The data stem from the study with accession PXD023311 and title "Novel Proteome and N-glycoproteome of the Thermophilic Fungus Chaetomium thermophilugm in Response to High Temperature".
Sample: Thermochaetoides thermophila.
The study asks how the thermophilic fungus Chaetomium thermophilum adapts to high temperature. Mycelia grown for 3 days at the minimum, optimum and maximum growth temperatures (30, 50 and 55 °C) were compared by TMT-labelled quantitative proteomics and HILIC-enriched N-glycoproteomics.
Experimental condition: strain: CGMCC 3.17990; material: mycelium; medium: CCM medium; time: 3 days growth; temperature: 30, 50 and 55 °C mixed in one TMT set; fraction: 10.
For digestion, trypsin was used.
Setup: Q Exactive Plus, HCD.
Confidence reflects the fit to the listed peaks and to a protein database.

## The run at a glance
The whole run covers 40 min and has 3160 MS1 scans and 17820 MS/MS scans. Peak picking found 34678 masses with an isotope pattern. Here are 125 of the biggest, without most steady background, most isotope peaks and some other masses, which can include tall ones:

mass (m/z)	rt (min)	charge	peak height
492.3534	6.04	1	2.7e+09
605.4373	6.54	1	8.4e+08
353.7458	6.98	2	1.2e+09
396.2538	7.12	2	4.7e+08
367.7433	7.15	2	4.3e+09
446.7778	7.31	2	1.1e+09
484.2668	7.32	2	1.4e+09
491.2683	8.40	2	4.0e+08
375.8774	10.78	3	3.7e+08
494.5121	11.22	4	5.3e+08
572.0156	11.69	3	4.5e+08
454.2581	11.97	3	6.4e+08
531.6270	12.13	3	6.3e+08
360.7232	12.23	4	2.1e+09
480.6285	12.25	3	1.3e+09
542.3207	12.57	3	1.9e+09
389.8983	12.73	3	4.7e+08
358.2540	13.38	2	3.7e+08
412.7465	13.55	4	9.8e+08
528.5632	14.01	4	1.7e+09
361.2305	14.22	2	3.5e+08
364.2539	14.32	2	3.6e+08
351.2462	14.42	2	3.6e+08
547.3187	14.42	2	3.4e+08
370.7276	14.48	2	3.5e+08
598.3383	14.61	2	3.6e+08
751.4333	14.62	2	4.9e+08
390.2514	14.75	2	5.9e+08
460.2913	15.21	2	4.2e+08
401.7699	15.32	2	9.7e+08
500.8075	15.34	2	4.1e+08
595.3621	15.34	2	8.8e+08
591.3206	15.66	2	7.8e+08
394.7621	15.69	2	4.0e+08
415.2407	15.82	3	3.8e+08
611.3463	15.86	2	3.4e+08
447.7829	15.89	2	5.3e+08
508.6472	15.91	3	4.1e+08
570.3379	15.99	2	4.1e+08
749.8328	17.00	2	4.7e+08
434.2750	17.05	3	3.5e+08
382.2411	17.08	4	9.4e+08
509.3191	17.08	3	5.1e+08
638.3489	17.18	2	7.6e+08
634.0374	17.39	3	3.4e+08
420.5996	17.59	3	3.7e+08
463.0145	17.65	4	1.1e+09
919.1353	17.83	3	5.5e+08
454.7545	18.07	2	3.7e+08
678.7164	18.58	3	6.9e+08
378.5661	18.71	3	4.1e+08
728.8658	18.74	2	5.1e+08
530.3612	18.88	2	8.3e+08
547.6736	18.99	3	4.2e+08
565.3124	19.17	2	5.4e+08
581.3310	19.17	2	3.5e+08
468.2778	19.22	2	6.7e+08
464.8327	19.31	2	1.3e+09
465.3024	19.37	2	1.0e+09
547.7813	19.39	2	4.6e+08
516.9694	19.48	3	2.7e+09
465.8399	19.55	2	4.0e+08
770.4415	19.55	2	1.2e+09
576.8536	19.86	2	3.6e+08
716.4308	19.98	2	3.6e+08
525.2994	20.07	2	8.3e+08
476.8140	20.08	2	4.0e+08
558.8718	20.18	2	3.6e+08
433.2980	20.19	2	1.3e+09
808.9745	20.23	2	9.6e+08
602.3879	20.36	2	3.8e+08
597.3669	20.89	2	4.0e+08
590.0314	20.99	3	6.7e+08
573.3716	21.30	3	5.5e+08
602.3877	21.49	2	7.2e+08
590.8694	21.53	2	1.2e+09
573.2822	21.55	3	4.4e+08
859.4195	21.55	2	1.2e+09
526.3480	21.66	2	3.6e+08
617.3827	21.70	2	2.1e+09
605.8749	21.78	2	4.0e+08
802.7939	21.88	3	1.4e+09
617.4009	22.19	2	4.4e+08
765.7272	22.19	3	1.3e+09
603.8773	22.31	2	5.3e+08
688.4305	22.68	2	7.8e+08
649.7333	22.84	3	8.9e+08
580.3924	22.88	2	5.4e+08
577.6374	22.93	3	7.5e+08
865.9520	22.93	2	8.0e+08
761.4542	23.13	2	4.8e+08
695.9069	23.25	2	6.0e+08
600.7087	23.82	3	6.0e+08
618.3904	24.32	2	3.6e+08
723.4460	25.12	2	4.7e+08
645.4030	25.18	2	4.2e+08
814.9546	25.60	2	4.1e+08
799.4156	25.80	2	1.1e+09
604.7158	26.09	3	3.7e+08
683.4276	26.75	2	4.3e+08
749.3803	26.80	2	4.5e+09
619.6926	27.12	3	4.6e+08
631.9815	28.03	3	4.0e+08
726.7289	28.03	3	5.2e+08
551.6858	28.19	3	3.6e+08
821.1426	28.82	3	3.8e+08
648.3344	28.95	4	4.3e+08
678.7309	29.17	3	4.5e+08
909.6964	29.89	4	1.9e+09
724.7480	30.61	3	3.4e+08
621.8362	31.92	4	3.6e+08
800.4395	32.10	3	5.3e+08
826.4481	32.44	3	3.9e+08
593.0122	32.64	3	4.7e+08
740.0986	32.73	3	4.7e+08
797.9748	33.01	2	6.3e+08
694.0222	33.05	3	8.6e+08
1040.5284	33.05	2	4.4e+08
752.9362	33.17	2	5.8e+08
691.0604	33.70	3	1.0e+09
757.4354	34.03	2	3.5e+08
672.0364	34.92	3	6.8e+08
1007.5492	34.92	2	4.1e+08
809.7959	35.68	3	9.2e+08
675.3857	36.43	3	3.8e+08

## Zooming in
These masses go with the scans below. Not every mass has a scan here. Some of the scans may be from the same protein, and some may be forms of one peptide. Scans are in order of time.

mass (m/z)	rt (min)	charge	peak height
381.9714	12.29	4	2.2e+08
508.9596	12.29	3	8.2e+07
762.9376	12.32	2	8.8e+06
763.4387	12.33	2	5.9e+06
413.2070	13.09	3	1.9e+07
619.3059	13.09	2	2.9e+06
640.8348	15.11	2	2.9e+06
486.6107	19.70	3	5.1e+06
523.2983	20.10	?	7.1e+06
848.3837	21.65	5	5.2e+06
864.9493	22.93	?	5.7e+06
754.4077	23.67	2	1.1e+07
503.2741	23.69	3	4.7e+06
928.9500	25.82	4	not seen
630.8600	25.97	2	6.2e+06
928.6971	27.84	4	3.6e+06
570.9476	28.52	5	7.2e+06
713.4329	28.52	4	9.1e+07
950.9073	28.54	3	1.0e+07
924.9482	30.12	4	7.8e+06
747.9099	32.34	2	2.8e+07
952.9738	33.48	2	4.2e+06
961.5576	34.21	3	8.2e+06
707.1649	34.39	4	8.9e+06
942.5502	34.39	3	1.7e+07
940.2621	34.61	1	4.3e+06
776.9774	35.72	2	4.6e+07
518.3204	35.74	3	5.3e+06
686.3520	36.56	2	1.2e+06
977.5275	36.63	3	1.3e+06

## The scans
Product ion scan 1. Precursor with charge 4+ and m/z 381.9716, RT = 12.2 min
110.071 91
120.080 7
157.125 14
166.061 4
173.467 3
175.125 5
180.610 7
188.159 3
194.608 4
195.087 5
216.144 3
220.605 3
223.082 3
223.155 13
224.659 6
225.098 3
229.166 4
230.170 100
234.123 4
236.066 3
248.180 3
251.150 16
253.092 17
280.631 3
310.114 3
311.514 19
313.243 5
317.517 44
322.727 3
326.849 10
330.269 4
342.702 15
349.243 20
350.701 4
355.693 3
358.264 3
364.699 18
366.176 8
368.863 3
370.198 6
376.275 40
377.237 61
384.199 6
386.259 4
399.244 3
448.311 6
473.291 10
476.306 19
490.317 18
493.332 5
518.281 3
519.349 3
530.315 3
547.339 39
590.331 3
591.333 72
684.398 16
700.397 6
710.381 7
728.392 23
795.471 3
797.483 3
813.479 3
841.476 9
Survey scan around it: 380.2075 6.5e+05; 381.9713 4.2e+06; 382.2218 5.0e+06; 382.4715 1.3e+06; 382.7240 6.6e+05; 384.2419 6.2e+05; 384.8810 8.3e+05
Ions assigned:
110.07,immonium H
120.08,immonium F
195.09,int. HG
223.16,int. HL-28
225.10,int. DH-28
230.17,intact tag
251.15,int. HL
253.09,int. DH
326.85,b6^3
342.70,y4^2
349.24,a1
355.69,b4-18^2
358.26,y1-18
364.70,b4^2
366.18,int. DHL
376.28,y1
377.24,b1
399.24,y5^2
448.31,a2
473.29,y2-17
476.31,b2
490.32,y2
518.28,b7^2
530.32,y3-17
547.34,y3
591.33,b3
684.40,y4
700.40,a4
710.38,b4-18
728.39,b4
797.48,y5
813.48,a5
841.48,b5
Match: [+229.1629]-FVDHLHGNK[+229.1629]
ID confidence: confident, 99%
Could also be: -
From: Probable alpha/beta-glucosidase agdC (CTHT_0050770, G0SD45, Chaetomium thermophilum)

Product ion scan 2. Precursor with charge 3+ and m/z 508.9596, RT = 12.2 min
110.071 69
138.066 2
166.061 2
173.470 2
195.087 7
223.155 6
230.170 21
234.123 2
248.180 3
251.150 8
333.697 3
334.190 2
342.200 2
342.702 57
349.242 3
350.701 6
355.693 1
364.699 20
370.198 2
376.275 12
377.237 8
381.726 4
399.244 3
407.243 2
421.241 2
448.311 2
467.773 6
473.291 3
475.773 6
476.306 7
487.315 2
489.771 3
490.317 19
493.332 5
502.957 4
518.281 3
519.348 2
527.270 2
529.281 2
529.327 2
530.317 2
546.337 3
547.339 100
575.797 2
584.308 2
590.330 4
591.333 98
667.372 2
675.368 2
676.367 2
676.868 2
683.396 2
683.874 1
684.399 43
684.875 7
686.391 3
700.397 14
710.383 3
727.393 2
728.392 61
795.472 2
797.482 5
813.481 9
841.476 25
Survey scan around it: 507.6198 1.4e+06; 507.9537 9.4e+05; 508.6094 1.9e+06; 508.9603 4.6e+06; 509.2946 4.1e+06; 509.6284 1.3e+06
The same neutral mass as scan 1, at another charge and at about the same time. Shared peaks include scan 1's b7^2, y1, y2, y3, y4, y4^2, y5 and y5^2.
Ions assigned:
110.07,immonium H
195.09,int. HG
223.16,int. HL-28
230.17,intact tag
251.15,int. HL
334.19,y4-17^2
342.70,y4^2
349.24,a1
355.69,b4-18^2
364.70,b4^2
376.28,y1
377.24,b1
399.24,y5^2
421.24,b5^2
448.31,a2
467.77,y6^2
473.29,y2-17
476.31,b2
489.77,b6^2
490.32,y2
502.96,precursor-18^3
518.28,b7^2
529.33,y3-18
530.32,y3-17
547.34,y3
591.33,b3
667.37,y4-17
684.40,y4
700.40,a4
710.38,b4-18
728.39,b4
797.48,y5
813.48,a5
841.48,b5
Match: [+229.1629]-FVDHLHGNK[+229.1629]
ID confidence: confident, 99%
Could also be: -
From: Probable alpha/beta-glucosidase agdC (CTHT_0050770, G0SD45, Chaetomium thermophilum)

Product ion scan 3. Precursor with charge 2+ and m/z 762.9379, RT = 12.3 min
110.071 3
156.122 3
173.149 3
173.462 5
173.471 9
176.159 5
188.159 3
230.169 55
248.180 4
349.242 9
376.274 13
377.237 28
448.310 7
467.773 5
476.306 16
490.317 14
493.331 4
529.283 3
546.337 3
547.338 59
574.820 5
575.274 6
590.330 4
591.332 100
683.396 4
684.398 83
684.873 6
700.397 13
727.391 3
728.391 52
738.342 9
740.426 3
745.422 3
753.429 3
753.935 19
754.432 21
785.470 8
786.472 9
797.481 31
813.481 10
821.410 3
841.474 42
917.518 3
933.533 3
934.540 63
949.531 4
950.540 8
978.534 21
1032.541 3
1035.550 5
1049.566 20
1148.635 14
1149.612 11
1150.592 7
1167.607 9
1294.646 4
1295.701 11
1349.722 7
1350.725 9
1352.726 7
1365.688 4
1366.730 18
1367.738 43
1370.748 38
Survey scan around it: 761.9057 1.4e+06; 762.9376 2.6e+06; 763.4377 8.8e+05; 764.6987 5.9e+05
Same neutral mass as scan 1, in a different charge state and at about the same time. Recurring here: that scan's b3, b4, b5, y1, y2, y3, y4 and y5.
Ions assigned:
110.07,immonium H
230.17,intact tag
349.24,a1
376.27,y1
377.24,b1
448.31,a2
467.77,y6^2
476.31,b2
490.32,y2
547.34,y3
574.82,y8^2
591.33,b3
684.40,y4
700.40,a4
728.39,b4
753.94,precursor-18^2
754.43,precursor-18^2+i
797.48,y5
813.48,a5
841.47,b5
917.52,y6-17
934.54,y6
950.54,a6
978.53,b6
1032.54,y7-17
1035.55,b7
1049.57,y7
1148.64,y8
Match: [+229.1629]-FVDHLHGNK[+229.1629]
ID confidence: confident, 99%
Could also be: -
From: Probable alpha/beta-glucosidase agdC (CTHT_0050770, G0SD45, Chaetomium thermophilum)

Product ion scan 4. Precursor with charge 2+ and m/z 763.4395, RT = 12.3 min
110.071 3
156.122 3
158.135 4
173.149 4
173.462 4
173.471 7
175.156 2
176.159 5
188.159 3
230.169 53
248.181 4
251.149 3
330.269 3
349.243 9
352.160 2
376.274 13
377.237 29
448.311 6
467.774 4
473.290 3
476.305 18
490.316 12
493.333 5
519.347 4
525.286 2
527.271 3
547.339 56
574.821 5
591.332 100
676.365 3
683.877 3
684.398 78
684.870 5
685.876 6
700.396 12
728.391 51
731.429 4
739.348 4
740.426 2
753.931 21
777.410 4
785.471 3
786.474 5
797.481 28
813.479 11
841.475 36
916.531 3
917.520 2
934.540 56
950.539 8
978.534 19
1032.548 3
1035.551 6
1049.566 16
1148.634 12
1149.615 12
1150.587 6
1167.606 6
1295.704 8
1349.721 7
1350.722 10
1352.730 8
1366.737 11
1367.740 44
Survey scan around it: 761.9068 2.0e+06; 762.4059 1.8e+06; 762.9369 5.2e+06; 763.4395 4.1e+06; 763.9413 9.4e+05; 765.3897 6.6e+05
Ions assigned:
110.07,immonium H
230.17,intact tag
251.15,int. HL
349.24,a1
352.16,int. VDH
376.27,y1
377.24,b1
448.31,a2
467.77,y6^2
473.29,y2-17
476.31,b2
490.32,y2
525.29,y7^2
547.34,y3
574.82,y8^2
591.33,b3
684.40,y4
700.40,a4
728.39,b4
753.93,precursor-18^2
797.48,y5
813.48,a5
841.48,b5
917.52,y6-17
934.54,y6
950.54,a6
978.53,b6
1032.55,y7-17
1035.55,b7
1049.57,y7
1148.63,y8
Match: [+229.1629]-FVDHLHGNK[+229.1629] via the M+1 peak
ID confidence: confident, 99%
Could also be: -
From: Probable alpha/beta-glucosidase agdC (CTHT_0050770, G0SD45, Chaetomium thermophilum)

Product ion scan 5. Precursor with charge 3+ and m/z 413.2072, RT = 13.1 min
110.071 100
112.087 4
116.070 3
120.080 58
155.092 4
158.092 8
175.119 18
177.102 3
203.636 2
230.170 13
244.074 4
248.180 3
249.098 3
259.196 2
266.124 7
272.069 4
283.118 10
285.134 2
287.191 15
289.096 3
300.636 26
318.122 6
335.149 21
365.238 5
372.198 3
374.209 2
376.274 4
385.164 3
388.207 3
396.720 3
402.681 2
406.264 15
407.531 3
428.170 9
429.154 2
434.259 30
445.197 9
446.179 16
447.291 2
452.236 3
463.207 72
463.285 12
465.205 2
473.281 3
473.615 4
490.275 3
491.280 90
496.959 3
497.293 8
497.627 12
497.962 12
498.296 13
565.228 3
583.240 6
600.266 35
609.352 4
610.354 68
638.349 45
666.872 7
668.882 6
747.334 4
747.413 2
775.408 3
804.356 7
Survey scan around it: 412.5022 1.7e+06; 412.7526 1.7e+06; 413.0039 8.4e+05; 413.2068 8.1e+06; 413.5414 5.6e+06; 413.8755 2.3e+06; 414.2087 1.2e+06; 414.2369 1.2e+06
Ions assigned:
110.07,immonium H
112.09,immonium R-17
120.08,immonium F
158.09,y1-17
175.12,y1
230.17,intact tag
259.20,a1
266.12,int. HQ
285.13,int. FH
287.19,b1
289.10,int. QC[+57.0215]
300.64,y4^2
318.12,y2-17
335.15,y2
388.21,b5^2
402.68,y6^2
406.26,a2
407.53,precursor-17^3
434.26,b2
445.20,y3-18
446.18,y3-17
452.24,b6^2
463.21,y3
463.29,a3
491.28,b3
583.24,y4-17
600.27,y4
610.35,a4
638.35,b4
747.33,y5
747.41,a5
775.41,b5
804.36,y6
Match: [+229.1629]-GFGFHQC[+57.0215]R
ID confidence: confident, 99%
Could also be: -
From: Probable alpha/beta-glucosidase agdC (CTHT_0050770, G0SD45, Chaetomium thermophilum)

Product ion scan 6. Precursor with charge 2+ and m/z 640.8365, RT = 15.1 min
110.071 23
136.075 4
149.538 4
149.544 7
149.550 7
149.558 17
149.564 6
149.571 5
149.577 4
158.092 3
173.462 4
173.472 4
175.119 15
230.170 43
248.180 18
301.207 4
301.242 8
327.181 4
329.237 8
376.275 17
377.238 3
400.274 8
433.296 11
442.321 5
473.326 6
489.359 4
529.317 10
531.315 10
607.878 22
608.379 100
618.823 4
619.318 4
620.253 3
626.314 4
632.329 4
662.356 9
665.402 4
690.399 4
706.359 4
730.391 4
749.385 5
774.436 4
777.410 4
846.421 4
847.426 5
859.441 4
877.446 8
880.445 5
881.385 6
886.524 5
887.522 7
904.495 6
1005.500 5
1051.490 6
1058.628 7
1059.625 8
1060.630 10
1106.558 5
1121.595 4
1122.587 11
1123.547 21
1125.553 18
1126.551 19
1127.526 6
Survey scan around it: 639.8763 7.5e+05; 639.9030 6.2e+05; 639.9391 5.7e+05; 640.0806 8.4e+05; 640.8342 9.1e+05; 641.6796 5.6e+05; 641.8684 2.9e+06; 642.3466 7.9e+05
Ions assigned:
158.09,y1-17
175.12,y1
230.17,intact tag
400.27,b2
531.32,b3
619.32,y5
632.33,precursor-17^2
662.36,b4
749.39,b5
859.44,b6-18
877.45,b6
881.39,y7
1005.50,b7
1106.56,b8
Match: [+229.1629]-GLMMSQQTR
ID confidence: fairly confident, 85%
Could also be: -
From: Probable alpha/beta-glucosidase agdC (CTHT_0050770, G0SD45, Chaetomium thermophilum)

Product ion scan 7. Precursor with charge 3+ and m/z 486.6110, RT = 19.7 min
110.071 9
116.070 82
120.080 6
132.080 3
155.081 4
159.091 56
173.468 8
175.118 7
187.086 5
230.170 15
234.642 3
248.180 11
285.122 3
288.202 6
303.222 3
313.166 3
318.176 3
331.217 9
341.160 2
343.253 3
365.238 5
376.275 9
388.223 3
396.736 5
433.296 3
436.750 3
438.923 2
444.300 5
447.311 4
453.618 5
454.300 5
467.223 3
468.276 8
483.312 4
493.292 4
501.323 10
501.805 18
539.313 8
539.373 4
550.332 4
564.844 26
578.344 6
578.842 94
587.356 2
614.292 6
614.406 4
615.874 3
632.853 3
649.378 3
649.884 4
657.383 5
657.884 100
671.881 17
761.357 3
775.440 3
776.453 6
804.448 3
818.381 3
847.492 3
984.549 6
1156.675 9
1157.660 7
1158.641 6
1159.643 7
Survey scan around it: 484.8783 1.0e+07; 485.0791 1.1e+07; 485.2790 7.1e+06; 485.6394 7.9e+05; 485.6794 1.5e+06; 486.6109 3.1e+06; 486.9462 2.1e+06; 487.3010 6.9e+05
Ions assigned:
110.07,immonium H
116.07,y1
155.08,int. PG
159.09,immonium W
230.17,intact tag
234.64,b2^2
303.22,a1
331.22,b1
341.16,y3-18
388.22,b5-17^2
396.74,b5^2
436.75,b6-17^2
468.28,b2
493.29,b7-17^2
501.81,b7^2
539.31,b3
550.33,b8^2
578.84,b9^2
671.88,b10^2
775.44,b5-17
1156.68,b9
Match: [+229.1629]-THAPRPLPGWP
ID confidence: confident, 99%
Could also be: -
From: Probable alpha/beta-glucosidase agdC (CTHT_0050770, G0SD45, Chaetomium thermophilum)

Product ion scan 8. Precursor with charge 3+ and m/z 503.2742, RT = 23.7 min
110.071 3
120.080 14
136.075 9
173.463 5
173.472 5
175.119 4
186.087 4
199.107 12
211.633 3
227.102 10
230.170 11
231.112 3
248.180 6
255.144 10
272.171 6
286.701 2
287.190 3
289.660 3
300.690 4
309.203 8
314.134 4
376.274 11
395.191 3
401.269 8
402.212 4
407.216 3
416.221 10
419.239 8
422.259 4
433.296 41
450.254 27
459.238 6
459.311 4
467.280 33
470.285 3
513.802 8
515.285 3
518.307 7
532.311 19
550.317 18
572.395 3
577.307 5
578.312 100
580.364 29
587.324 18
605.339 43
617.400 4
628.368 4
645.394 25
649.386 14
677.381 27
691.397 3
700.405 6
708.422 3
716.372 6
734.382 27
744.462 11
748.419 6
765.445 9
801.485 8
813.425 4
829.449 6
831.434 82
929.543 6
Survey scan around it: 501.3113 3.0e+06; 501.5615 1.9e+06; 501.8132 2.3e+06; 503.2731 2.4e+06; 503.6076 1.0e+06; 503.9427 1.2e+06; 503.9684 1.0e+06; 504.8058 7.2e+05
Ions assigned:
120.08,immonium F
136.08,immonium Y
175.12,y1
199.11,int. PE-28
227.10,int. PE
230.17,intact tag
255.14,y2-17
272.17,y2
287.19,b1
314.13,int. PES
402.21,y3-17
407.22,y7-18^2
416.22,y7^2
419.24,y3
422.26,a2
450.25,b2
518.31,y4
550.32,a3
578.31,b3
587.32,y5-18
605.34,y5
649.39,a4
677.38,b4
716.37,y6-18
734.38,y6
813.43,y7-18
831.43,y7
Match: [+229.1629]-GYQVPESVFPR
ID confidence: confident, 99%
Could also be: -
From: Probable alpha/beta-glucosidase agdC (CTHT_0050770, G0SD45, Chaetomium thermophilum)

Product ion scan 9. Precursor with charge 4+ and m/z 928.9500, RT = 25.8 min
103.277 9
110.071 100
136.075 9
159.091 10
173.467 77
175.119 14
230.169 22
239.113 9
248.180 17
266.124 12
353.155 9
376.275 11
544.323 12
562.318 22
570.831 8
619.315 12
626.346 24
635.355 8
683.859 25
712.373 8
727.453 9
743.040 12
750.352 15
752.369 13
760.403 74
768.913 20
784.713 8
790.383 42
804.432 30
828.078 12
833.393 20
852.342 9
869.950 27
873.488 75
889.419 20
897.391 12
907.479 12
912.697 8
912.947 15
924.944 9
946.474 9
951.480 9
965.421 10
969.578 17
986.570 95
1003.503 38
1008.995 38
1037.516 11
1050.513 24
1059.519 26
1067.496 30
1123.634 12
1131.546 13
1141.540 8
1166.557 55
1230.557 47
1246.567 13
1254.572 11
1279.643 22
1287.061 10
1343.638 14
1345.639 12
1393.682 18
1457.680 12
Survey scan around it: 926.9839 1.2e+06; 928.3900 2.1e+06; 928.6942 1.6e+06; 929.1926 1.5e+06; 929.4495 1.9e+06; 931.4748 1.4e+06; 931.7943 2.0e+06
Ions assigned:
110.07,immonium H
136.08,immonium Y
175.12,y1
230.17,intact tag
239.11,int. TH
266.12,int. HQ
353.16,int. THN
544.32,b3
562.32,b8^2
619.32,y5
626.35,b9^2
683.86,b10^2
712.37,b11^2
750.35,y6
752.37,b18^3
760.40,b5
768.91,b12^2
790.38,b19^3
804.43,b13^2
828.08,b20^3
833.39,y7-64
869.95,b14^2
873.49,b6
897.39,y7
912.70,precursor-64^4
912.95,precursor-64^4+i
946.47,y8-64
951.48,b15^2
986.57,b7
1003.50,y9-64
1009.00,b16^2
1050.51,b17-18^2
1059.52,b17^2
1067.50,y9
1123.63,b8
1166.56,y10-64
1230.56,y10
1279.64,y11-64
1343.64,y11
1393.68,y12-64
1457.68,y12
Match: [+229.1629]-TVNTDLIHQN[+0.9840]GLAMYDTHNIYGLM[+15.9949]MSQQTR via the M+1 peak
ID confidence: fairly confident, 90%
Could also be: -
From: Probable alpha/beta-glucosidase agdC (CTHT_0050770, G0SD45, Chaetomium thermophilum)

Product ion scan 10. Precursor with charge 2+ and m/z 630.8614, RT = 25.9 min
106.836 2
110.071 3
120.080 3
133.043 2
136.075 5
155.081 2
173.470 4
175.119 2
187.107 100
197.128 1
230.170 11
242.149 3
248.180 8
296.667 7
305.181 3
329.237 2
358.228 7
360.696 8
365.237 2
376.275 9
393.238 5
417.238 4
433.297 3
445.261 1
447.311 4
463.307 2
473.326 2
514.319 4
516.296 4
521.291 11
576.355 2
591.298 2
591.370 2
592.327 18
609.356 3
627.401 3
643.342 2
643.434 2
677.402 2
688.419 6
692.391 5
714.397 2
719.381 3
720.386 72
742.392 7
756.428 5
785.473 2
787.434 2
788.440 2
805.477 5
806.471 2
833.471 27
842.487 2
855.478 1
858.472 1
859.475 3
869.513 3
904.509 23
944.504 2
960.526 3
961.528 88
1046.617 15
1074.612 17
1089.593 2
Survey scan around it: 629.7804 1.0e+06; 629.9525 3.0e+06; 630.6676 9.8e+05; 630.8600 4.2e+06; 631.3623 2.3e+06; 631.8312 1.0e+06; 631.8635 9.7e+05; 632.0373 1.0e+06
Ions assigned:
136.08,immonium Y
187.11,y2
230.17,intact tag
242.15,int. QI
358.23,b1
521.29,b2
592.33,b3
692.39,a4
720.39,b4
805.48,a5
833.47,b5
904.51,b6
944.50,b7-17
961.53,b7
1046.62,a8
1074.61,b8
Match: [+229.1629]-QYAQIAGLPA
ID confidence: confident, 99%
Could also be: -
From: Probable alpha/beta-glucosidase agdC (CTHT_0050770, G0SD45, Chaetomium thermophilum)

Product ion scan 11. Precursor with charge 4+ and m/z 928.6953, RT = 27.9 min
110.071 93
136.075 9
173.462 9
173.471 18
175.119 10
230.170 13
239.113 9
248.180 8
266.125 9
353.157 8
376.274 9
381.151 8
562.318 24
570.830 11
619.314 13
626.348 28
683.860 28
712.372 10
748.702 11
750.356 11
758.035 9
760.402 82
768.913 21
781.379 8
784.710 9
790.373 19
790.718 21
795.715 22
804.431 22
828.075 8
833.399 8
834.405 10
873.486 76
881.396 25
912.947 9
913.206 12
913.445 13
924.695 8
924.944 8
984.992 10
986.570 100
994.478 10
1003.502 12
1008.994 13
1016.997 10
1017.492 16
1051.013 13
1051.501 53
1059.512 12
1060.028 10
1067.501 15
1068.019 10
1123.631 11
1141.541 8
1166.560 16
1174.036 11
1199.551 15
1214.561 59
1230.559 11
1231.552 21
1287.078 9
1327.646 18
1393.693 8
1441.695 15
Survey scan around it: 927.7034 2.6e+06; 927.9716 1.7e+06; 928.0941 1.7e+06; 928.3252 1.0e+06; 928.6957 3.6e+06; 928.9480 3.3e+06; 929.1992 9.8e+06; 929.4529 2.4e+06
Compared with scan 6, the neutral mass is about 2431.09 Da heavier. Shared peaks include scan 6's y1, y5 and y7.
Ions assigned:
110.07,immonium H
136.08,immonium Y
175.12,y1
230.17,intact tag
239.11,int. TH
266.13,int. HQ
353.16,int. THN
381.15,int. HQN[+0.9840]
562.32,b8^2
619.31,y5
626.35,b9^2
683.86,b10^2
712.37,b11^2
750.36,y6
760.40,b5
768.91,b12^2
795.72,b19^3
804.43,b13^2
873.49,b6
881.40,y7
986.57,b7
994.48,y8
1017.00,b16^2
1017.49,b16^2+i
1051.50,y9
1123.63,b8
1214.56,y10
1327.65,y11
1441.70,y12
Match: [+229.1629]-TVNTDLIHQN[+0.9840]GLAM[+15.9949]YDTHNIYGLMMSQQTR
ID confidence: fairly confident, 95%
Could also be: -
From: Probable alpha/beta-glucosidase agdC (CTHT_0050770, G0SD45, Chaetomium thermophilum)

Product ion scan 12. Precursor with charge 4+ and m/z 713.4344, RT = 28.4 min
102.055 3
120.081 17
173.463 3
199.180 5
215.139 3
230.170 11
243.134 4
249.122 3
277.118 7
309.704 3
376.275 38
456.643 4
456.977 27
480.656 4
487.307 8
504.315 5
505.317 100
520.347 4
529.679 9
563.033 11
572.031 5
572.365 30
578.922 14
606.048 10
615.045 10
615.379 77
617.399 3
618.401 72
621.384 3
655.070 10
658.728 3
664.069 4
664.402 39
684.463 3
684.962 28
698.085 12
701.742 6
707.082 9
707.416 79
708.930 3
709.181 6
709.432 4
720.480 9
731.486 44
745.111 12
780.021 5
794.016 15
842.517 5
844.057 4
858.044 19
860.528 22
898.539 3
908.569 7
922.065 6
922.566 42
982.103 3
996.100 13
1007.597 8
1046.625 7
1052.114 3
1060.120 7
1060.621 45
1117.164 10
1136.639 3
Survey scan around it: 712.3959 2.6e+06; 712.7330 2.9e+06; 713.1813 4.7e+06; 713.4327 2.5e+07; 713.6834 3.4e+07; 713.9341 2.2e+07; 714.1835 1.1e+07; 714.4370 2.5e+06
Ions assigned:
102.06,immonium E
120.08,immonium F
215.14,int. EL-28
230.17,intact tag
243.13,int. EL
249.12,int. EF-28
277.12,int. EF
309.70,y3^2
376.28,y1
456.98,b6^3
480.66,b7^3
487.31,y2-18
505.32,y2
529.68,b8^3
572.37,b9^3
578.92,b4^2
615.38,b10^3
618.40,y3
664.40,b11^3
684.96,b6^2
707.42,b12^3
708.93,precursor-18^4
709.18,precursor-17^4
709.43,precursor-17^4+i
720.48,b7^2
731.49,y4
745.11,b13^3
794.02,b8^2
842.52,y5-18
858.04,b9^2
860.53,y5
922.57,b10^2
996.10,b11^2
1007.60,y6
1052.11,b12-17^2
1060.62,b12^2
1117.16,b13^2
1136.64,y7
Match: [+229.1629]-K[+229.1629]VLK[+229.1629]PDAFQEFELIEK[+229.1629]
ID confidence: confident, 99%
Could also be: -
From: NADH-cytochrome b5 reductase (CTHT_0022690, G0S4G1, Chaetomium thermophilum)

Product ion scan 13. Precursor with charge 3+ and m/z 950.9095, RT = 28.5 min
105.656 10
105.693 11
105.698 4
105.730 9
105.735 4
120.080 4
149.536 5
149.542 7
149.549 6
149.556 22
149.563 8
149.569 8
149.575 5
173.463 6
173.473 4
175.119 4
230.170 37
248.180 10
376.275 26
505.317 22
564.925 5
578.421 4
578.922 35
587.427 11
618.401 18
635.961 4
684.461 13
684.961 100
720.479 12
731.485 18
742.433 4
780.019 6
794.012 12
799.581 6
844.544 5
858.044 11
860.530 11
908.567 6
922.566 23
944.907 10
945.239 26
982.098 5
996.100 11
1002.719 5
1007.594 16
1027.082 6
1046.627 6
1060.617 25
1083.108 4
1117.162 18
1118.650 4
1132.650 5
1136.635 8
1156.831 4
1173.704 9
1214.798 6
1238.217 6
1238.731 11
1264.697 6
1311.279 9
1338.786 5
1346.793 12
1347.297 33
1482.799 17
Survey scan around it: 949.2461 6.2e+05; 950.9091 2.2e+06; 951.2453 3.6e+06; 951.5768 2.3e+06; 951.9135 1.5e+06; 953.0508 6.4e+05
Same neutral mass as scan 12, in a different charge state and at about the same time. Shared peaks include that scan's b13^2, y1, y2, y3, y4, y5, y6 and y7.
Ions assigned:
120.08,immonium F
230.17,intact tag
376.28,y1
505.32,y2
578.92,b4^2
587.43,b1
618.40,y3
684.96,b6^2
720.48,b7^2
731.49,y4
794.01,b8^2
799.58,b3
858.04,b9^2
860.53,y5
922.57,b10^2
944.91,precursor-18^3
945.24,precursor-17^3
996.10,b11^2
1007.59,y6
1060.62,b12^2
1083.11,y14^2
1117.16,b13^2
1132.65,y15^2
1136.64,y7
1156.83,b4
1173.70,b14^2
1238.22,b15^2
1264.70,y8
1482.80,y10
Match: [+229.1629]-K[+229.1629]VLK[+229.1629]PDAFQEFELIEK[+229.1629]
ID confidence: confident, 99%
Could also be: -
From: NADH-cytochrome b5 reductase (CTHT_0022690, G0S4G1, Chaetomium thermophilum)

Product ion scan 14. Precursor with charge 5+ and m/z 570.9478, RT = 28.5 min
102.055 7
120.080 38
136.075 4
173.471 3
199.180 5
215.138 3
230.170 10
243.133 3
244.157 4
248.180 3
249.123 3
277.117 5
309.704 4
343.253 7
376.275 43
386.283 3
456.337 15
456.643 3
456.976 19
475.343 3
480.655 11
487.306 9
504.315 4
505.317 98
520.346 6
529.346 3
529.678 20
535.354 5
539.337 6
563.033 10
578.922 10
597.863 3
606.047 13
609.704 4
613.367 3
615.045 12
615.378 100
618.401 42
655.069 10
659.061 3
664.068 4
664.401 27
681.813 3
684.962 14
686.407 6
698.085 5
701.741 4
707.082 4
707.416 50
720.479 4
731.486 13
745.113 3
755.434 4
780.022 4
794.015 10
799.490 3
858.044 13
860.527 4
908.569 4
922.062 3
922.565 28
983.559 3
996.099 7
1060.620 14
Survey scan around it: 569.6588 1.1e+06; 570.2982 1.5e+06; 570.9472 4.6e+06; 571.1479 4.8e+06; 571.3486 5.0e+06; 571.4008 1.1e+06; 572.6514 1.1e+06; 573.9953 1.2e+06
The same neutral mass as scan 13, at another charge and at about the same time. Recurring here: that scan's b10^2, b11^2, b12^2, y1, y2, y3, y4 and y5.
Ions assigned:
102.06,immonium E
120.08,immonium F
215.14,int. EL-28
230.17,intact tag
243.13,int. EL
244.16,y2-18^2
249.12,int. EF-28
277.12,int. EF
309.70,y3^2
376.28,y1
386.28,b4^3
456.98,b6^3
480.66,b7^3
487.31,y2-18
505.32,y2
529.68,b8^3
578.92,b4^2
615.38,b10^3
618.40,y3
664.40,b11^3
684.96,b6^2
707.42,b12^3
720.48,b7^2
731.49,y4
745.11,b13^3
755.43,y15^3
794.02,b8^2
858.04,b9^2
860.53,y5
922.57,b10^2
996.10,b11^2
1060.62,b12^2
Match: [+229.1629]-K[+229.1629]VLK[+229.1629]PDAFQEFELIEK[+229.1629]
ID confidence: confident, 99%
Could also be: -
From: NADH-cytochrome b5 reductase (CTHT_0022690, G0S4G1, Chaetomium thermophilum)

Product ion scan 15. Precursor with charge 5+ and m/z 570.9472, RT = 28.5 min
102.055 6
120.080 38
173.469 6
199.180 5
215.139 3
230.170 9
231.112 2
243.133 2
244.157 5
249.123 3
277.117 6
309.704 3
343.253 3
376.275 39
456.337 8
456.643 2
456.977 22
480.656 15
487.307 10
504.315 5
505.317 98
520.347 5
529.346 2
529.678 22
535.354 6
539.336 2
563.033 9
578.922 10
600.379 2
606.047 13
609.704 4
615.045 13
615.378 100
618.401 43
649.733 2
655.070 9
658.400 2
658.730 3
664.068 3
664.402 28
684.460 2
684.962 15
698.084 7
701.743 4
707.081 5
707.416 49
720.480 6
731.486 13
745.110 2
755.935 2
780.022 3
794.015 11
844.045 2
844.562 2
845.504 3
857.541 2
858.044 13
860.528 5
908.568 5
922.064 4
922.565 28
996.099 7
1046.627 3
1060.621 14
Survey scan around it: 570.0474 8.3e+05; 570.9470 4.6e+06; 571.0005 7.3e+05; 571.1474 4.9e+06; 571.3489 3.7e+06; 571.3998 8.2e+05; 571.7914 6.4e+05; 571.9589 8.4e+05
Same precursor as scan 14 and at about the same time. Shared peaks include scan 14's b12^3, b13^3, y1, y2, y3, y3^2, y4 and y5.
Ions assigned:
102.06,immonium E
120.08,immonium F
215.14,int. EL-28
230.17,intact tag
243.13,int. EL
244.16,y2-18^2
249.12,int. EF-28
277.12,int. EF
309.70,y3^2
376.28,y1
456.98,b6^3
480.66,b7^3
487.31,y2-18
505.32,y2
529.68,b8^3
578.92,b4^2
615.38,b10^3
618.40,y3
664.40,b11^3
684.96,b6^2
707.42,b12^3
720.48,b7^2
731.49,y4
745.11,b13^3
794.02,b8^2
858.04,b9^2
860.53,y5
922.57,b10^2
996.10,b11^2
1060.62,b12^2
Match: [+229.1629]-K[+229.1629]VLK[+229.1629]PDAFQEFELIEK[+229.1629]
ID confidence: confident, 99%
Could also be: -
From: NADH-cytochrome b5 reductase (CTHT_0022690, G0S4G1, Chaetomium thermophilum)

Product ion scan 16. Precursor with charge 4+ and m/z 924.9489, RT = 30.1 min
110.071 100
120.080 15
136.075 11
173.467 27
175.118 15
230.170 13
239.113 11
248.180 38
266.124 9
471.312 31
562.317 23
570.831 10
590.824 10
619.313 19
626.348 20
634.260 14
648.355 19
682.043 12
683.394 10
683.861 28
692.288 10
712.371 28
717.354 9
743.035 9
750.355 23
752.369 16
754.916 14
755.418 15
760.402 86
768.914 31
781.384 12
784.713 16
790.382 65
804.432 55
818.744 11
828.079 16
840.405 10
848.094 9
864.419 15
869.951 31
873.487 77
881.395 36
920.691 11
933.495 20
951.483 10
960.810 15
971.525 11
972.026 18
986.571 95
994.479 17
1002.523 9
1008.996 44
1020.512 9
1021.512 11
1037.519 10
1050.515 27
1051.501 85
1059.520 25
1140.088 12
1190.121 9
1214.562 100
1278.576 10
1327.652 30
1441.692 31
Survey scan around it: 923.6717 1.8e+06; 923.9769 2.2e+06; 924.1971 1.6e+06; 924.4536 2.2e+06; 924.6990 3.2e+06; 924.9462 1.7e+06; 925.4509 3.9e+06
Ions assigned:
110.07,immonium H
136.08,immonium Y
175.12,y1
230.17,intact tag
239.11,int. TH
266.12,int. HQ
562.32,b8^2
619.31,y5
626.35,b9^2
683.86,b10^2
712.37,b11^2
750.36,y6
752.37,b18^3
760.40,b5
768.91,b12^2
790.38,b19^3
804.43,b13^2
828.08,b20^3
840.41,y14^2
869.95,b14^2
873.49,b6
881.40,y7
951.48,b15^2
986.57,b7
994.48,y8
1009.00,b16^2
1050.52,b17-18^2
1051.50,y9
1059.52,b17^2
1214.56,y10
1278.58,y22-17^2
1327.65,y11
1441.69,y12
Match: [+229.1629]-TVNTDLIHQN[+0.9840]GLAMYDTHNIYGLMMSQQTR via the M+1 peak
ID confidence: fairly confident, 90%
Could also be: -
From: Probable alpha/beta-glucosidase agdC (CTHT_0050770, G0SD45, Chaetomium thermophilum)

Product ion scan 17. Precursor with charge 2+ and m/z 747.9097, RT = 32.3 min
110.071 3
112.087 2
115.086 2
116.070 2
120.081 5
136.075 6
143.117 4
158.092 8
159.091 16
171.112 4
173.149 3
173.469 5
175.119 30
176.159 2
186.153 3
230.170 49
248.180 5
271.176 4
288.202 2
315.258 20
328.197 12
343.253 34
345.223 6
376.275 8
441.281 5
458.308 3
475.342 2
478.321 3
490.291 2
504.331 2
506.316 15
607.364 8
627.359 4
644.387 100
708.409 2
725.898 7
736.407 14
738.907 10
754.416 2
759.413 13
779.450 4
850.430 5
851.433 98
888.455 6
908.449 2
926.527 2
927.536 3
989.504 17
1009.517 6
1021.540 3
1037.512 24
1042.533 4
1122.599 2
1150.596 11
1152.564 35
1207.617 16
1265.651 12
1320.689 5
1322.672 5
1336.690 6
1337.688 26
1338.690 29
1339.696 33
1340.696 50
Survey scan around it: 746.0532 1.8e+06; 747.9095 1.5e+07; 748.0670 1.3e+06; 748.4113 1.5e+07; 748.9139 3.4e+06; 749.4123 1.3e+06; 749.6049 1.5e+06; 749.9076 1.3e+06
Ions assigned:
112.09,immonium R-17
136.08,immonium Y
143.12,int. LG-28
158.09,y1-17
159.09,immonium W
171.11,int. LG
175.12,y1
230.17,intact tag
271.18,y2-17
288.20,y2
315.26,a1
328.20,y3-17
343.25,b1
345.22,y3
441.28,y4-17
458.31,y4
478.32,a2
506.32,b2
607.36,b3
627.36,y5-17
644.39,y5
708.41,a4
736.41,b4
738.91,precursor-18^2
759.41,y6
851.43,b5
888.46,y7
989.50,y8
1009.52,a6
1037.51,b6
1122.60,a7
1150.60,b7
1152.56,y9
1207.62,b8
1320.69,b9
Match: [+229.1629]-LYTEDWLGLR
ID confidence: confident, 99%
Could also be: -
From: Palmitoyl-protein thioesterase 1 (CTHT_0037260, G0S7W8, Chaetomium thermophilum)

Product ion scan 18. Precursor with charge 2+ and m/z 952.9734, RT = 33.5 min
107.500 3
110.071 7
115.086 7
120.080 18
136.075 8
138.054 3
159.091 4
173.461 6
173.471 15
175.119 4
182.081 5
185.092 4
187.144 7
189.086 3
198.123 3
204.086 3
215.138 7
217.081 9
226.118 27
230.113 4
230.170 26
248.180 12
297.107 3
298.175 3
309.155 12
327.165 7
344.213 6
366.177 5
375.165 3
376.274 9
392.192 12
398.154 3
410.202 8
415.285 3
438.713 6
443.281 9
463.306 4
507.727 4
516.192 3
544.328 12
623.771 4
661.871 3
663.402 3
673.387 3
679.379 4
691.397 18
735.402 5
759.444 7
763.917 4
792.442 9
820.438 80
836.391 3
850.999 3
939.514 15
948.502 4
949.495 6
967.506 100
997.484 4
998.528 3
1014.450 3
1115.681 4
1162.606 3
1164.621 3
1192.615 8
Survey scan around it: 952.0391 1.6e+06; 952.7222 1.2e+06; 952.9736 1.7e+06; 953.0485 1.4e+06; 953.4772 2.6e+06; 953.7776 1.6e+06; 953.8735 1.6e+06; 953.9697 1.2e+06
Ions assigned:
120.08,immonium F
136.08,immonium Y
182.08,y1
187.14,int. TI-28
189.09,int. TD-28
198.12,int. PQ-28
215.14,int. TI
217.08,int. TD
226.12,int. PQ
230.11,int. QT
230.17,intact tag
297.11,y2
309.16,int. PQT-18
327.17,int. PQT
344.21,b1
398.15,y3
415.29,a2
443.28,b2
544.33,b3
663.40,a4
673.39,b4-18
691.40,b4
792.44,a5
820.44,b5
939.51,a6
949.50,b6-18
967.51,b6
1164.62,a8
1192.62,b8
Match: [+229.1629]-NVTFEFPQTTITDY
ID confidence: confident, 99%
Could also be: -
From: 40S ribosomal protein S7 (CTHT_0021240, G0S8C4, Chaetomium thermophilum)

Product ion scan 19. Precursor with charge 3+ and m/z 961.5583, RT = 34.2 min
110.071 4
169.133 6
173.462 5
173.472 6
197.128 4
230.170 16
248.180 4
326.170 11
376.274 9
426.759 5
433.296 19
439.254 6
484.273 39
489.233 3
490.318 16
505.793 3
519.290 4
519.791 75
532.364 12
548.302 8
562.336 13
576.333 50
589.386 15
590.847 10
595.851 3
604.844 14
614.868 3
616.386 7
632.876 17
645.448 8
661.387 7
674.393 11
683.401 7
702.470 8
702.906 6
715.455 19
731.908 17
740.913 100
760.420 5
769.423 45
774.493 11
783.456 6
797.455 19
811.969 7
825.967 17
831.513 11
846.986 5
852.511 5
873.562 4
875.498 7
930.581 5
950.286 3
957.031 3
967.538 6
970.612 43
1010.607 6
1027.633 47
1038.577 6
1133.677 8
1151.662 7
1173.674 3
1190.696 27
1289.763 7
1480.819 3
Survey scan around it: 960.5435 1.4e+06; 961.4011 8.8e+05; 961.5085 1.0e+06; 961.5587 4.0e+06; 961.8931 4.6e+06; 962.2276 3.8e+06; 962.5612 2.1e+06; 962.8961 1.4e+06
Ions assigned:
110.07,immonium H
169.13,int. PV-28
197.13,int. PV
230.17,intact tag
376.27,y1
426.76,b6^2
433.30,y2
484.27,b7^2
519.79,b8^2
532.36,y3
576.33,b9^2
595.85,y8^2
616.39,b4
632.88,b10^2
645.45,y4
674.39,b11-18^2
683.40,b11^2
715.46,b5
731.91,b12-18^2
740.91,b12^2
797.46,b13^2
831.51,y5
846.99,b14^2
852.51,b6
930.58,y6
967.54,b7
1010.61,y7-17
1027.63,y7
1038.58,b8
1151.66,b9
1173.67,y8-17
1190.70,y8
1289.76,y9
1480.82,b12
Match: [+229.1629]-TLTAVHDAILTDLVYPVE[+57.0215]IVGK[+229.1629]
ID confidence: leaning, 70%
Could also be: -
From: 40S ribosomal protein S7 (CTHT_0021240, G0S8C4, Chaetomium thermophilum), if the peptide is right

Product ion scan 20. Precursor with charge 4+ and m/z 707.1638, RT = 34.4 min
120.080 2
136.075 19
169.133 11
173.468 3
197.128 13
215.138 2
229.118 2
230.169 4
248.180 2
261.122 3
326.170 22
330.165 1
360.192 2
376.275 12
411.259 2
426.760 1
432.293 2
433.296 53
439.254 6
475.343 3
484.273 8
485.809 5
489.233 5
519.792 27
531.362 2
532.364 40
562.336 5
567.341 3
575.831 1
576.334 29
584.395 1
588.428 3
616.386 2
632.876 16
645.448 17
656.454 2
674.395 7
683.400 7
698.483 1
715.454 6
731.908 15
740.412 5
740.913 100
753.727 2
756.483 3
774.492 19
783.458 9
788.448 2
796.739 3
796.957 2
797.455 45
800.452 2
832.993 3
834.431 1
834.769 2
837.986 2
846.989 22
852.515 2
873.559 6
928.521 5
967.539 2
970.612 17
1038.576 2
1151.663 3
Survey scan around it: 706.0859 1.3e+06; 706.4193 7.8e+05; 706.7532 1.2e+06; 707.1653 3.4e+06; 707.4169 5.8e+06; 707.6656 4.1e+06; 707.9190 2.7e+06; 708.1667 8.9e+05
Ions assigned:
136.08,immonium Y
169.13,int. PV-28
197.13,int. PV
215.14,int. LT
229.12,int. DL
230.17,intact tag
261.12,int. YP
326.17,int. PVE
330.17,int. LTD
360.19,int. VYP
376.28,y1
426.76,b6^2
433.30,y2
439.25,int. PVEI
484.27,b7^2
485.81,y7^2
489.23,int. YPVE
519.79,b8^2
532.36,y3
567.34,y8^2
576.33,b9^2
616.39,b4
632.88,b10^2
645.45,y4
674.40,b11-18^2
683.40,b11^2
715.45,b5
731.91,b12-18^2
740.91,b12^2
756.48,y5-18
774.49,y5
788.45,b13-18^2
797.46,b13^2
846.99,b14^2
852.52,b6
873.56,y6
928.52,b15^2
967.54,b7
970.61,y7
1038.58,b8
1151.66,b9
Match: [+229.1629]-TLTAVHDAILTDLVYPVEIVGK[+229.1629]
ID confidence: confident, 99%
Could also be: -
From: 40S ribosomal protein S7 (CTHT_0021240, G0S8C4, Chaetomium thermophilum)

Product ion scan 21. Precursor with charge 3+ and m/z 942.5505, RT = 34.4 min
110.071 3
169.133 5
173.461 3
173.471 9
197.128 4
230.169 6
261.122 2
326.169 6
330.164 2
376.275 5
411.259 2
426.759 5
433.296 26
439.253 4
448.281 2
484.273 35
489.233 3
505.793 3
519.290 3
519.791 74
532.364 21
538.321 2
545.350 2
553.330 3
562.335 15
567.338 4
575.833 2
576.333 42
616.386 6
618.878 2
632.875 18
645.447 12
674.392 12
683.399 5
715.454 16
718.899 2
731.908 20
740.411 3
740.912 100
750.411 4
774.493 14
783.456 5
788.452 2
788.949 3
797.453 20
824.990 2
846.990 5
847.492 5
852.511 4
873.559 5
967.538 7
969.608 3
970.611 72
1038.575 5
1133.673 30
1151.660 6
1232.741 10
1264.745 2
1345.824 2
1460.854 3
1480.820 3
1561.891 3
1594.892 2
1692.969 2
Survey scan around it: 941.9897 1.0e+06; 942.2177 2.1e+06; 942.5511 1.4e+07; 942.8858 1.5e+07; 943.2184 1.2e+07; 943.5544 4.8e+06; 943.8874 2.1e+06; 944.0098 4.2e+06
The same neutral mass as scan 20, at another charge and at about the same time. Shared peaks include scan 20's y1, y2, y3, y4, y5, y6, y7 and y8^2.
Ions assigned:
110.07,immonium H
169.13,int. PV-28
197.13,int. PV
230.17,intact tag
261.12,int. YP
326.17,int. PVE
330.16,int. LTD
376.28,y1
426.76,b6^2
433.30,y2
439.25,int. PVEI
484.27,b7^2
489.23,int. YPVE
519.79,b8^2
532.36,y3
538.32,int. PVEIV
545.35,b3
567.34,y8^2
576.33,b9^2
616.39,b4
632.88,b10^2
645.45,y4
674.39,b11-18^2
683.40,b11^2
715.45,b5
731.91,b12-18^2
740.91,b12^2
774.49,y5
788.45,b13-18^2
788.95,b13-18^2+i
797.45,b13^2
846.99,b14^2
847.49,b14^2+i
852.51,b6
873.56,y6
967.54,b7
970.61,y7
1038.58,b8
1133.67,y8
1151.66,b9
1232.74,y9
1264.75,b10
1345.82,y10
1460.85,y11
1480.82,b12
1561.89,y12
1692.97,b14
Match: [+229.1629]-TLTAVHDAILTDLVYPVEIVGK[+229.1629]
ID confidence: confident, 99%
Could also be: -
From: 40S ribosomal protein S7 (CTHT_0021240, G0S8C4, Chaetomium thermophilum)

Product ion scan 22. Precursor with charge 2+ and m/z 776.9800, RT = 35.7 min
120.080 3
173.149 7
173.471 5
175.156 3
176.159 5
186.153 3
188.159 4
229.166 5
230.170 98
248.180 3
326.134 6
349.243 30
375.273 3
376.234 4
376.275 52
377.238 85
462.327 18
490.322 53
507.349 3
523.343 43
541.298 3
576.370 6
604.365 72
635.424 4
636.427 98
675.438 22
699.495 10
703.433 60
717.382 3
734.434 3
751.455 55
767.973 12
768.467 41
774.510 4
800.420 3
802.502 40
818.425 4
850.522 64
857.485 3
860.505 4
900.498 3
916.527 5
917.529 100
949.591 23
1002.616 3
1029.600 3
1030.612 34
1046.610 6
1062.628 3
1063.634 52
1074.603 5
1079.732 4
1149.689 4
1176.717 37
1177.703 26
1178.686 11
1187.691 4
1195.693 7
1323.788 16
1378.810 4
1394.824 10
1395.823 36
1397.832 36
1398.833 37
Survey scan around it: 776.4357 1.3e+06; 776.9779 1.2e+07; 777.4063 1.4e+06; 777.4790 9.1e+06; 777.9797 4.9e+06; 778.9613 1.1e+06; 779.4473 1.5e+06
Ions assigned:
120.08,immonium F
230.17,intact tag
349.24,a1
376.23,y4^2
376.28,y1
377.24,b1
462.33,a2
490.32,b2
523.34,y2
576.37,a3
604.37,b3
636.43,y3
675.44,a4
703.43,b4
734.43,y4-17
751.46,y4
767.97,precursor-18^2
768.47,precursor-17^2
774.51,a5
802.50,b5
850.52,y5
900.50,b6-17
917.53,b6
949.59,y6
1002.62,a7
1030.61,b7
1046.61,y7-17
1063.63,y7
1176.72,y8
Match: [+229.1629]-FINVVDLFK[+229.1629]
ID confidence: confident, 99%
Could also be: -
From: Phosphoketolase-like protein (CTHT_0017250, G0S2H5, Chaetomium thermophilum)

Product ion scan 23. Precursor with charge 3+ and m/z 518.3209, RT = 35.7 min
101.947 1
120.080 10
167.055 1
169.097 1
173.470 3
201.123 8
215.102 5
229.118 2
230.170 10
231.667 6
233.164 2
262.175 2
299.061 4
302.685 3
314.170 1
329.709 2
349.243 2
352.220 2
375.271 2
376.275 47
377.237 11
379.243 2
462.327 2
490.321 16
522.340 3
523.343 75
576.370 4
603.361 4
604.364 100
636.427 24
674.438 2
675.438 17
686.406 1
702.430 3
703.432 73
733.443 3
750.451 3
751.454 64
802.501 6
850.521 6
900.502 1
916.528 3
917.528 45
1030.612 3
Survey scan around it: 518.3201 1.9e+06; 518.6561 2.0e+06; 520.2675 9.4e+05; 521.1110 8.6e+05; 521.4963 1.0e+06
The same neutral mass as scan 22, at another charge and at about the same time. The peaks in common include that scan's b5, b6, b7, y1, y2, y3, y4 and y5.
Ions assigned:
120.08,immonium F
201.12,int. DL-28
215.10,int. VD
229.12,int. DL
230.17,intact tag
262.18,y2^2
314.17,int. VVD
349.24,a1
376.28,y1
377.24,b1
462.33,a2
490.32,b2
523.34,y2
576.37,a3
604.36,b3
636.43,y3
675.44,a4
686.41,b4-17
703.43,b4
733.44,y4-18
751.45,y4
802.50,b5
850.52,y5
900.50,b6-17
917.53,b6
1030.61,b7
Match: [+229.1629]-FINVVDLFK[+229.1629]
ID confidence: confident, 99%
Could also be: -
From: Phosphoketolase-like protein (CTHT_0017250, G0S2H5, Chaetomium thermophilum)

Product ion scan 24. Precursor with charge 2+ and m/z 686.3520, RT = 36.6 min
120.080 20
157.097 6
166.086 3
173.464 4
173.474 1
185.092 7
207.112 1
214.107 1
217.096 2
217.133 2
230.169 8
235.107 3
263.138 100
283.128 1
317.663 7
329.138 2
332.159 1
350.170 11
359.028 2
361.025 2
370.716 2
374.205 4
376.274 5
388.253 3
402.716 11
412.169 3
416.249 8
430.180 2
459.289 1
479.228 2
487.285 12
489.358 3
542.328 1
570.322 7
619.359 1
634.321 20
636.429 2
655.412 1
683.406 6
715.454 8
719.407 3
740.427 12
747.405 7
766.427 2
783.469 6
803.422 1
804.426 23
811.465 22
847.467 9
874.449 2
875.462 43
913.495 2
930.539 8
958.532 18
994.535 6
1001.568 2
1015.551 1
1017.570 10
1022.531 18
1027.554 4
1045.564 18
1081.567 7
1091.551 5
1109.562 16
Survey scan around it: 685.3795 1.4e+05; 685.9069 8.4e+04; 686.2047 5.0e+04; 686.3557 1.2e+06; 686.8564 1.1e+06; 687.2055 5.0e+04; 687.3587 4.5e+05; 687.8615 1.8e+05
Ions assigned:
120.08,immonium F
157.10,int. SP-28
166.09,y1
185.09,int. SP
207.11,int. FS-28
217.10,int. FS-18
230.17,intact tag
235.11,int. FS
263.14,y2
332.16,y3-18
350.17,y3
388.25,a1
416.25,b1
459.29,a2
479.23,y4-18
487.29,b2
570.32,b3-64
634.32,b3
683.41,b4-64
719.41,a4
740.43,b5-64
747.41,b4
804.43,b5
811.47,b6-64
847.47,a6
875.46,b6
958.53,b7-64
994.54,a7
1022.53,b7
1045.56,b8-64
1081.57,a8
1091.55,b8-18
1109.56,b8
Match: [+229.1629]-WAM[+15.9949]LGAFSPF
ID confidence: confident, 99%
Could also be: -
From: Probable alpha/beta-glucosidase agdC (CTHT_0050770, G0SD45, Chaetomium thermophilum)

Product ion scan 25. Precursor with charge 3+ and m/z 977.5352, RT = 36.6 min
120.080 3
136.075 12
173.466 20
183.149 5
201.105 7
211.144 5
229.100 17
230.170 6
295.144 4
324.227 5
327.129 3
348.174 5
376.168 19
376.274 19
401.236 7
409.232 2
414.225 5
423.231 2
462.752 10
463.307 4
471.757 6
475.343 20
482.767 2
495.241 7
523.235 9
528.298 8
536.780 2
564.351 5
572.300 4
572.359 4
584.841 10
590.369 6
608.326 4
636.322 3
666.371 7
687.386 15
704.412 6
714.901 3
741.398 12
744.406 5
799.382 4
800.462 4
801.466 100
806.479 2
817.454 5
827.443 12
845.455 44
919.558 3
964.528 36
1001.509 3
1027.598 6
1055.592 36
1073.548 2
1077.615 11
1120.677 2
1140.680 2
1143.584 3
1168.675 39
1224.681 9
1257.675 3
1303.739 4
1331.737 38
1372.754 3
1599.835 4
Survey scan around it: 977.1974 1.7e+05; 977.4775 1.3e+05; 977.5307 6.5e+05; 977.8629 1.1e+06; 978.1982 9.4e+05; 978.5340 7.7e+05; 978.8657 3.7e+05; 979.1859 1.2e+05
Ions assigned:
120.08,immonium F
136.08,immonium Y
183.15,int. PI-28
201.11,int. PM-28
211.14,int. PI
229.10,int. PM
230.17,intact tag
295.14,int. FF
324.23,int. PIL
327.13,int. PND
376.17,int. PMF
376.27,y1
401.24,y5^2
475.34,y2
482.77,y6^2
523.24,int. PMFF
572.36,b3
590.37,y3
636.32,int. PMFFL
687.39,b4
704.41,y4
744.41,b5
799.38,int. PMFFLY
801.47,y5
817.45,a6
827.44,b6-18
845.46,b6
964.53,y6
1027.60,a8
1055.59,b8
1077.62,y7
1140.68,a9
1168.68,b9
1224.68,y8
1303.74,a10
1331.74,b10
1599.84,y11
Match: [+229.1629]-QTLDGTPILYPMFFLYPNDVK[+229.1629]
ID confidence: fairly confident, 90%
Could also be: -
From: Probable alpha/beta-glucosidase agdC (CTHT_0050770, G0SD45, Chaetomium thermophilum)

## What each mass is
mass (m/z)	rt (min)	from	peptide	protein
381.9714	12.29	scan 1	[+229.1629]-FVDHLHGNK[+229.1629]	Probable alpha/beta-glucosidase agdC (G0SD45)
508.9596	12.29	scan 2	[+229.1629]-FVDHLHGNK[+229.1629]	Probable alpha/beta-glucosidase agdC (G0SD45)
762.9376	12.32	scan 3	[+229.1629]-FVDHLHGNK[+229.1629]	Probable alpha/beta-glucosidase agdC (G0SD45)
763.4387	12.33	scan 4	[+229.1629]-FVDHLHGNK[+229.1629] via the M+1 peak	Probable alpha/beta-glucosidase agdC (G0SD45)
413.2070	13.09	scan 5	[+229.1629]-GFGFHQC[+57.0215]R	Probable alpha/beta-glucosidase agdC (G0SD45)
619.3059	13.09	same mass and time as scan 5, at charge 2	[+229.1629]-GFGFHQC[+57.0215]R	Probable alpha/beta-glucosidase agdC (G0SD45)
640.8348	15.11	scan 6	[+229.1629]-GLMMSQQTR	Probable alpha/beta-glucosidase agdC (G0SD45)
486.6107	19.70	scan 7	[+229.1629]-THAPRPLPGWP	Probable alpha/beta-glucosidase agdC (G0SD45)
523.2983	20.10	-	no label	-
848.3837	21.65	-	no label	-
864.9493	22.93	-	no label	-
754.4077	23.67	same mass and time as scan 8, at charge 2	[+229.1629]-GYQVPESVFPR	Probable alpha/beta-glucosidase agdC (G0SD45)
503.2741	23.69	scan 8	[+229.1629]-GYQVPESVFPR	Probable alpha/beta-glucosidase agdC (G0SD45)
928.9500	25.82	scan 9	[+229.1629]-TVNTDLIHQN[+0.9840]GLAMYDTHNIYGLM[+15.9949]MSQQTR via the M+1 peak	Probable alpha/beta-glucosidase agdC (G0SD45)
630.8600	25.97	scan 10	[+229.1629]-QYAQIAGLPA	Probable alpha/beta-glucosidase agdC (G0SD45)
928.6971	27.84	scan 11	[+229.1629]-TVNTDLIHQN[+0.9840]GLAM[+15.9949]YDTHNIYGLMMSQQTR	Probable alpha/beta-glucosidase agdC (G0SD45)
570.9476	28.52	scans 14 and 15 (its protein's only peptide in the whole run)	[+229.1629]-K[+229.1629]VLK[+229.1629]PDAFQEFELIEK[+229.1629]	NADH-cytochrome b5 reductase (G0S4G1) (rests on one peptide)
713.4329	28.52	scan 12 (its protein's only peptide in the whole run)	[+229.1629]-K[+229.1629]VLK[+229.1629]PDAFQEFELIEK[+229.1629]	NADH-cytochrome b5 reductase (G0S4G1) (rests on one peptide)
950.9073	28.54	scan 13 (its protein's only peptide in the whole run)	[+229.1629]-K[+229.1629]VLK[+229.1629]PDAFQEFELIEK[+229.1629]	NADH-cytochrome b5 reductase (G0S4G1) (rests on one peptide)
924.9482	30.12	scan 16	[+229.1629]-TVNTDLIHQN[+0.9840]GLAMYDTHNIYGLMMSQQTR via the M+1 peak	Probable alpha/beta-glucosidase agdC (G0SD45)
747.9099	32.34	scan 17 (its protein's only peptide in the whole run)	[+229.1629]-LYTEDWLGLR	Palmitoyl-protein thioesterase 1 (G0S7W8) (rests on one peptide)
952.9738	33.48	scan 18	[+229.1629]-NVTFEFPQTTITDY	40S ribosomal protein S7 (G0S8C4)
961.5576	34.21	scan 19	[+229.1629]-TLTAVHDAILTDLVYPVE[+57.0215]IVGK[+229.1629] (uncertain)	40S ribosomal protein S7 (G0S8C4), if the peptide is right
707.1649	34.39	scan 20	[+229.1629]-TLTAVHDAILTDLVYPVEIVGK[+229.1629]	40S ribosomal protein S7 (G0S8C4)
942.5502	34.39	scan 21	[+229.1629]-TLTAVHDAILTDLVYPVEIVGK[+229.1629]	40S ribosomal protein S7 (G0S8C4)
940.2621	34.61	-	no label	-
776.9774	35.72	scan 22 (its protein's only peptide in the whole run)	[+229.1629]-FINVVDLFK[+229.1629]	Phosphoketolase-like protein (G0S2H5) (rests on one peptide)
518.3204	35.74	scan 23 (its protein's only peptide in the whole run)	[+229.1629]-FINVVDLFK[+229.1629]	Phosphoketolase-like protein (G0S2H5) (rests on one peptide)
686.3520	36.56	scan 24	[+229.1629]-WAM[+15.9949]LGAFSPF	Probable alpha/beta-glucosidase agdC (G0SD45)
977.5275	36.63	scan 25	[+229.1629]-QTLDGTPILYPMFFLYPNDVK[+229.1629]	Probable alpha/beta-glucosidase agdC (G0SD45)

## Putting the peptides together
- Scans 1, 2, 3, 4, 5, 6, 7, 8, 9, 10, 11, 16, 24 and 25: 9 peptides of Probable alpha/beta-glucosidase agdC (CTHT_0050770, G0SD45, Chaetomium thermophilum). These scans cover residues 99-109, 270-279, 285-292, 346-354, 468-478, 558-587, 666-675 and 721-741 of its 926 residues.
- Scans 18, 20 and 21: 2 peptides of 40S ribosomal protein S7 (CTHT_0021240, G0S8C4, Chaetomium thermophilum). These scans cover residues 127-148 and 190-203 of its 203 residues. Scan 19 may belong here too.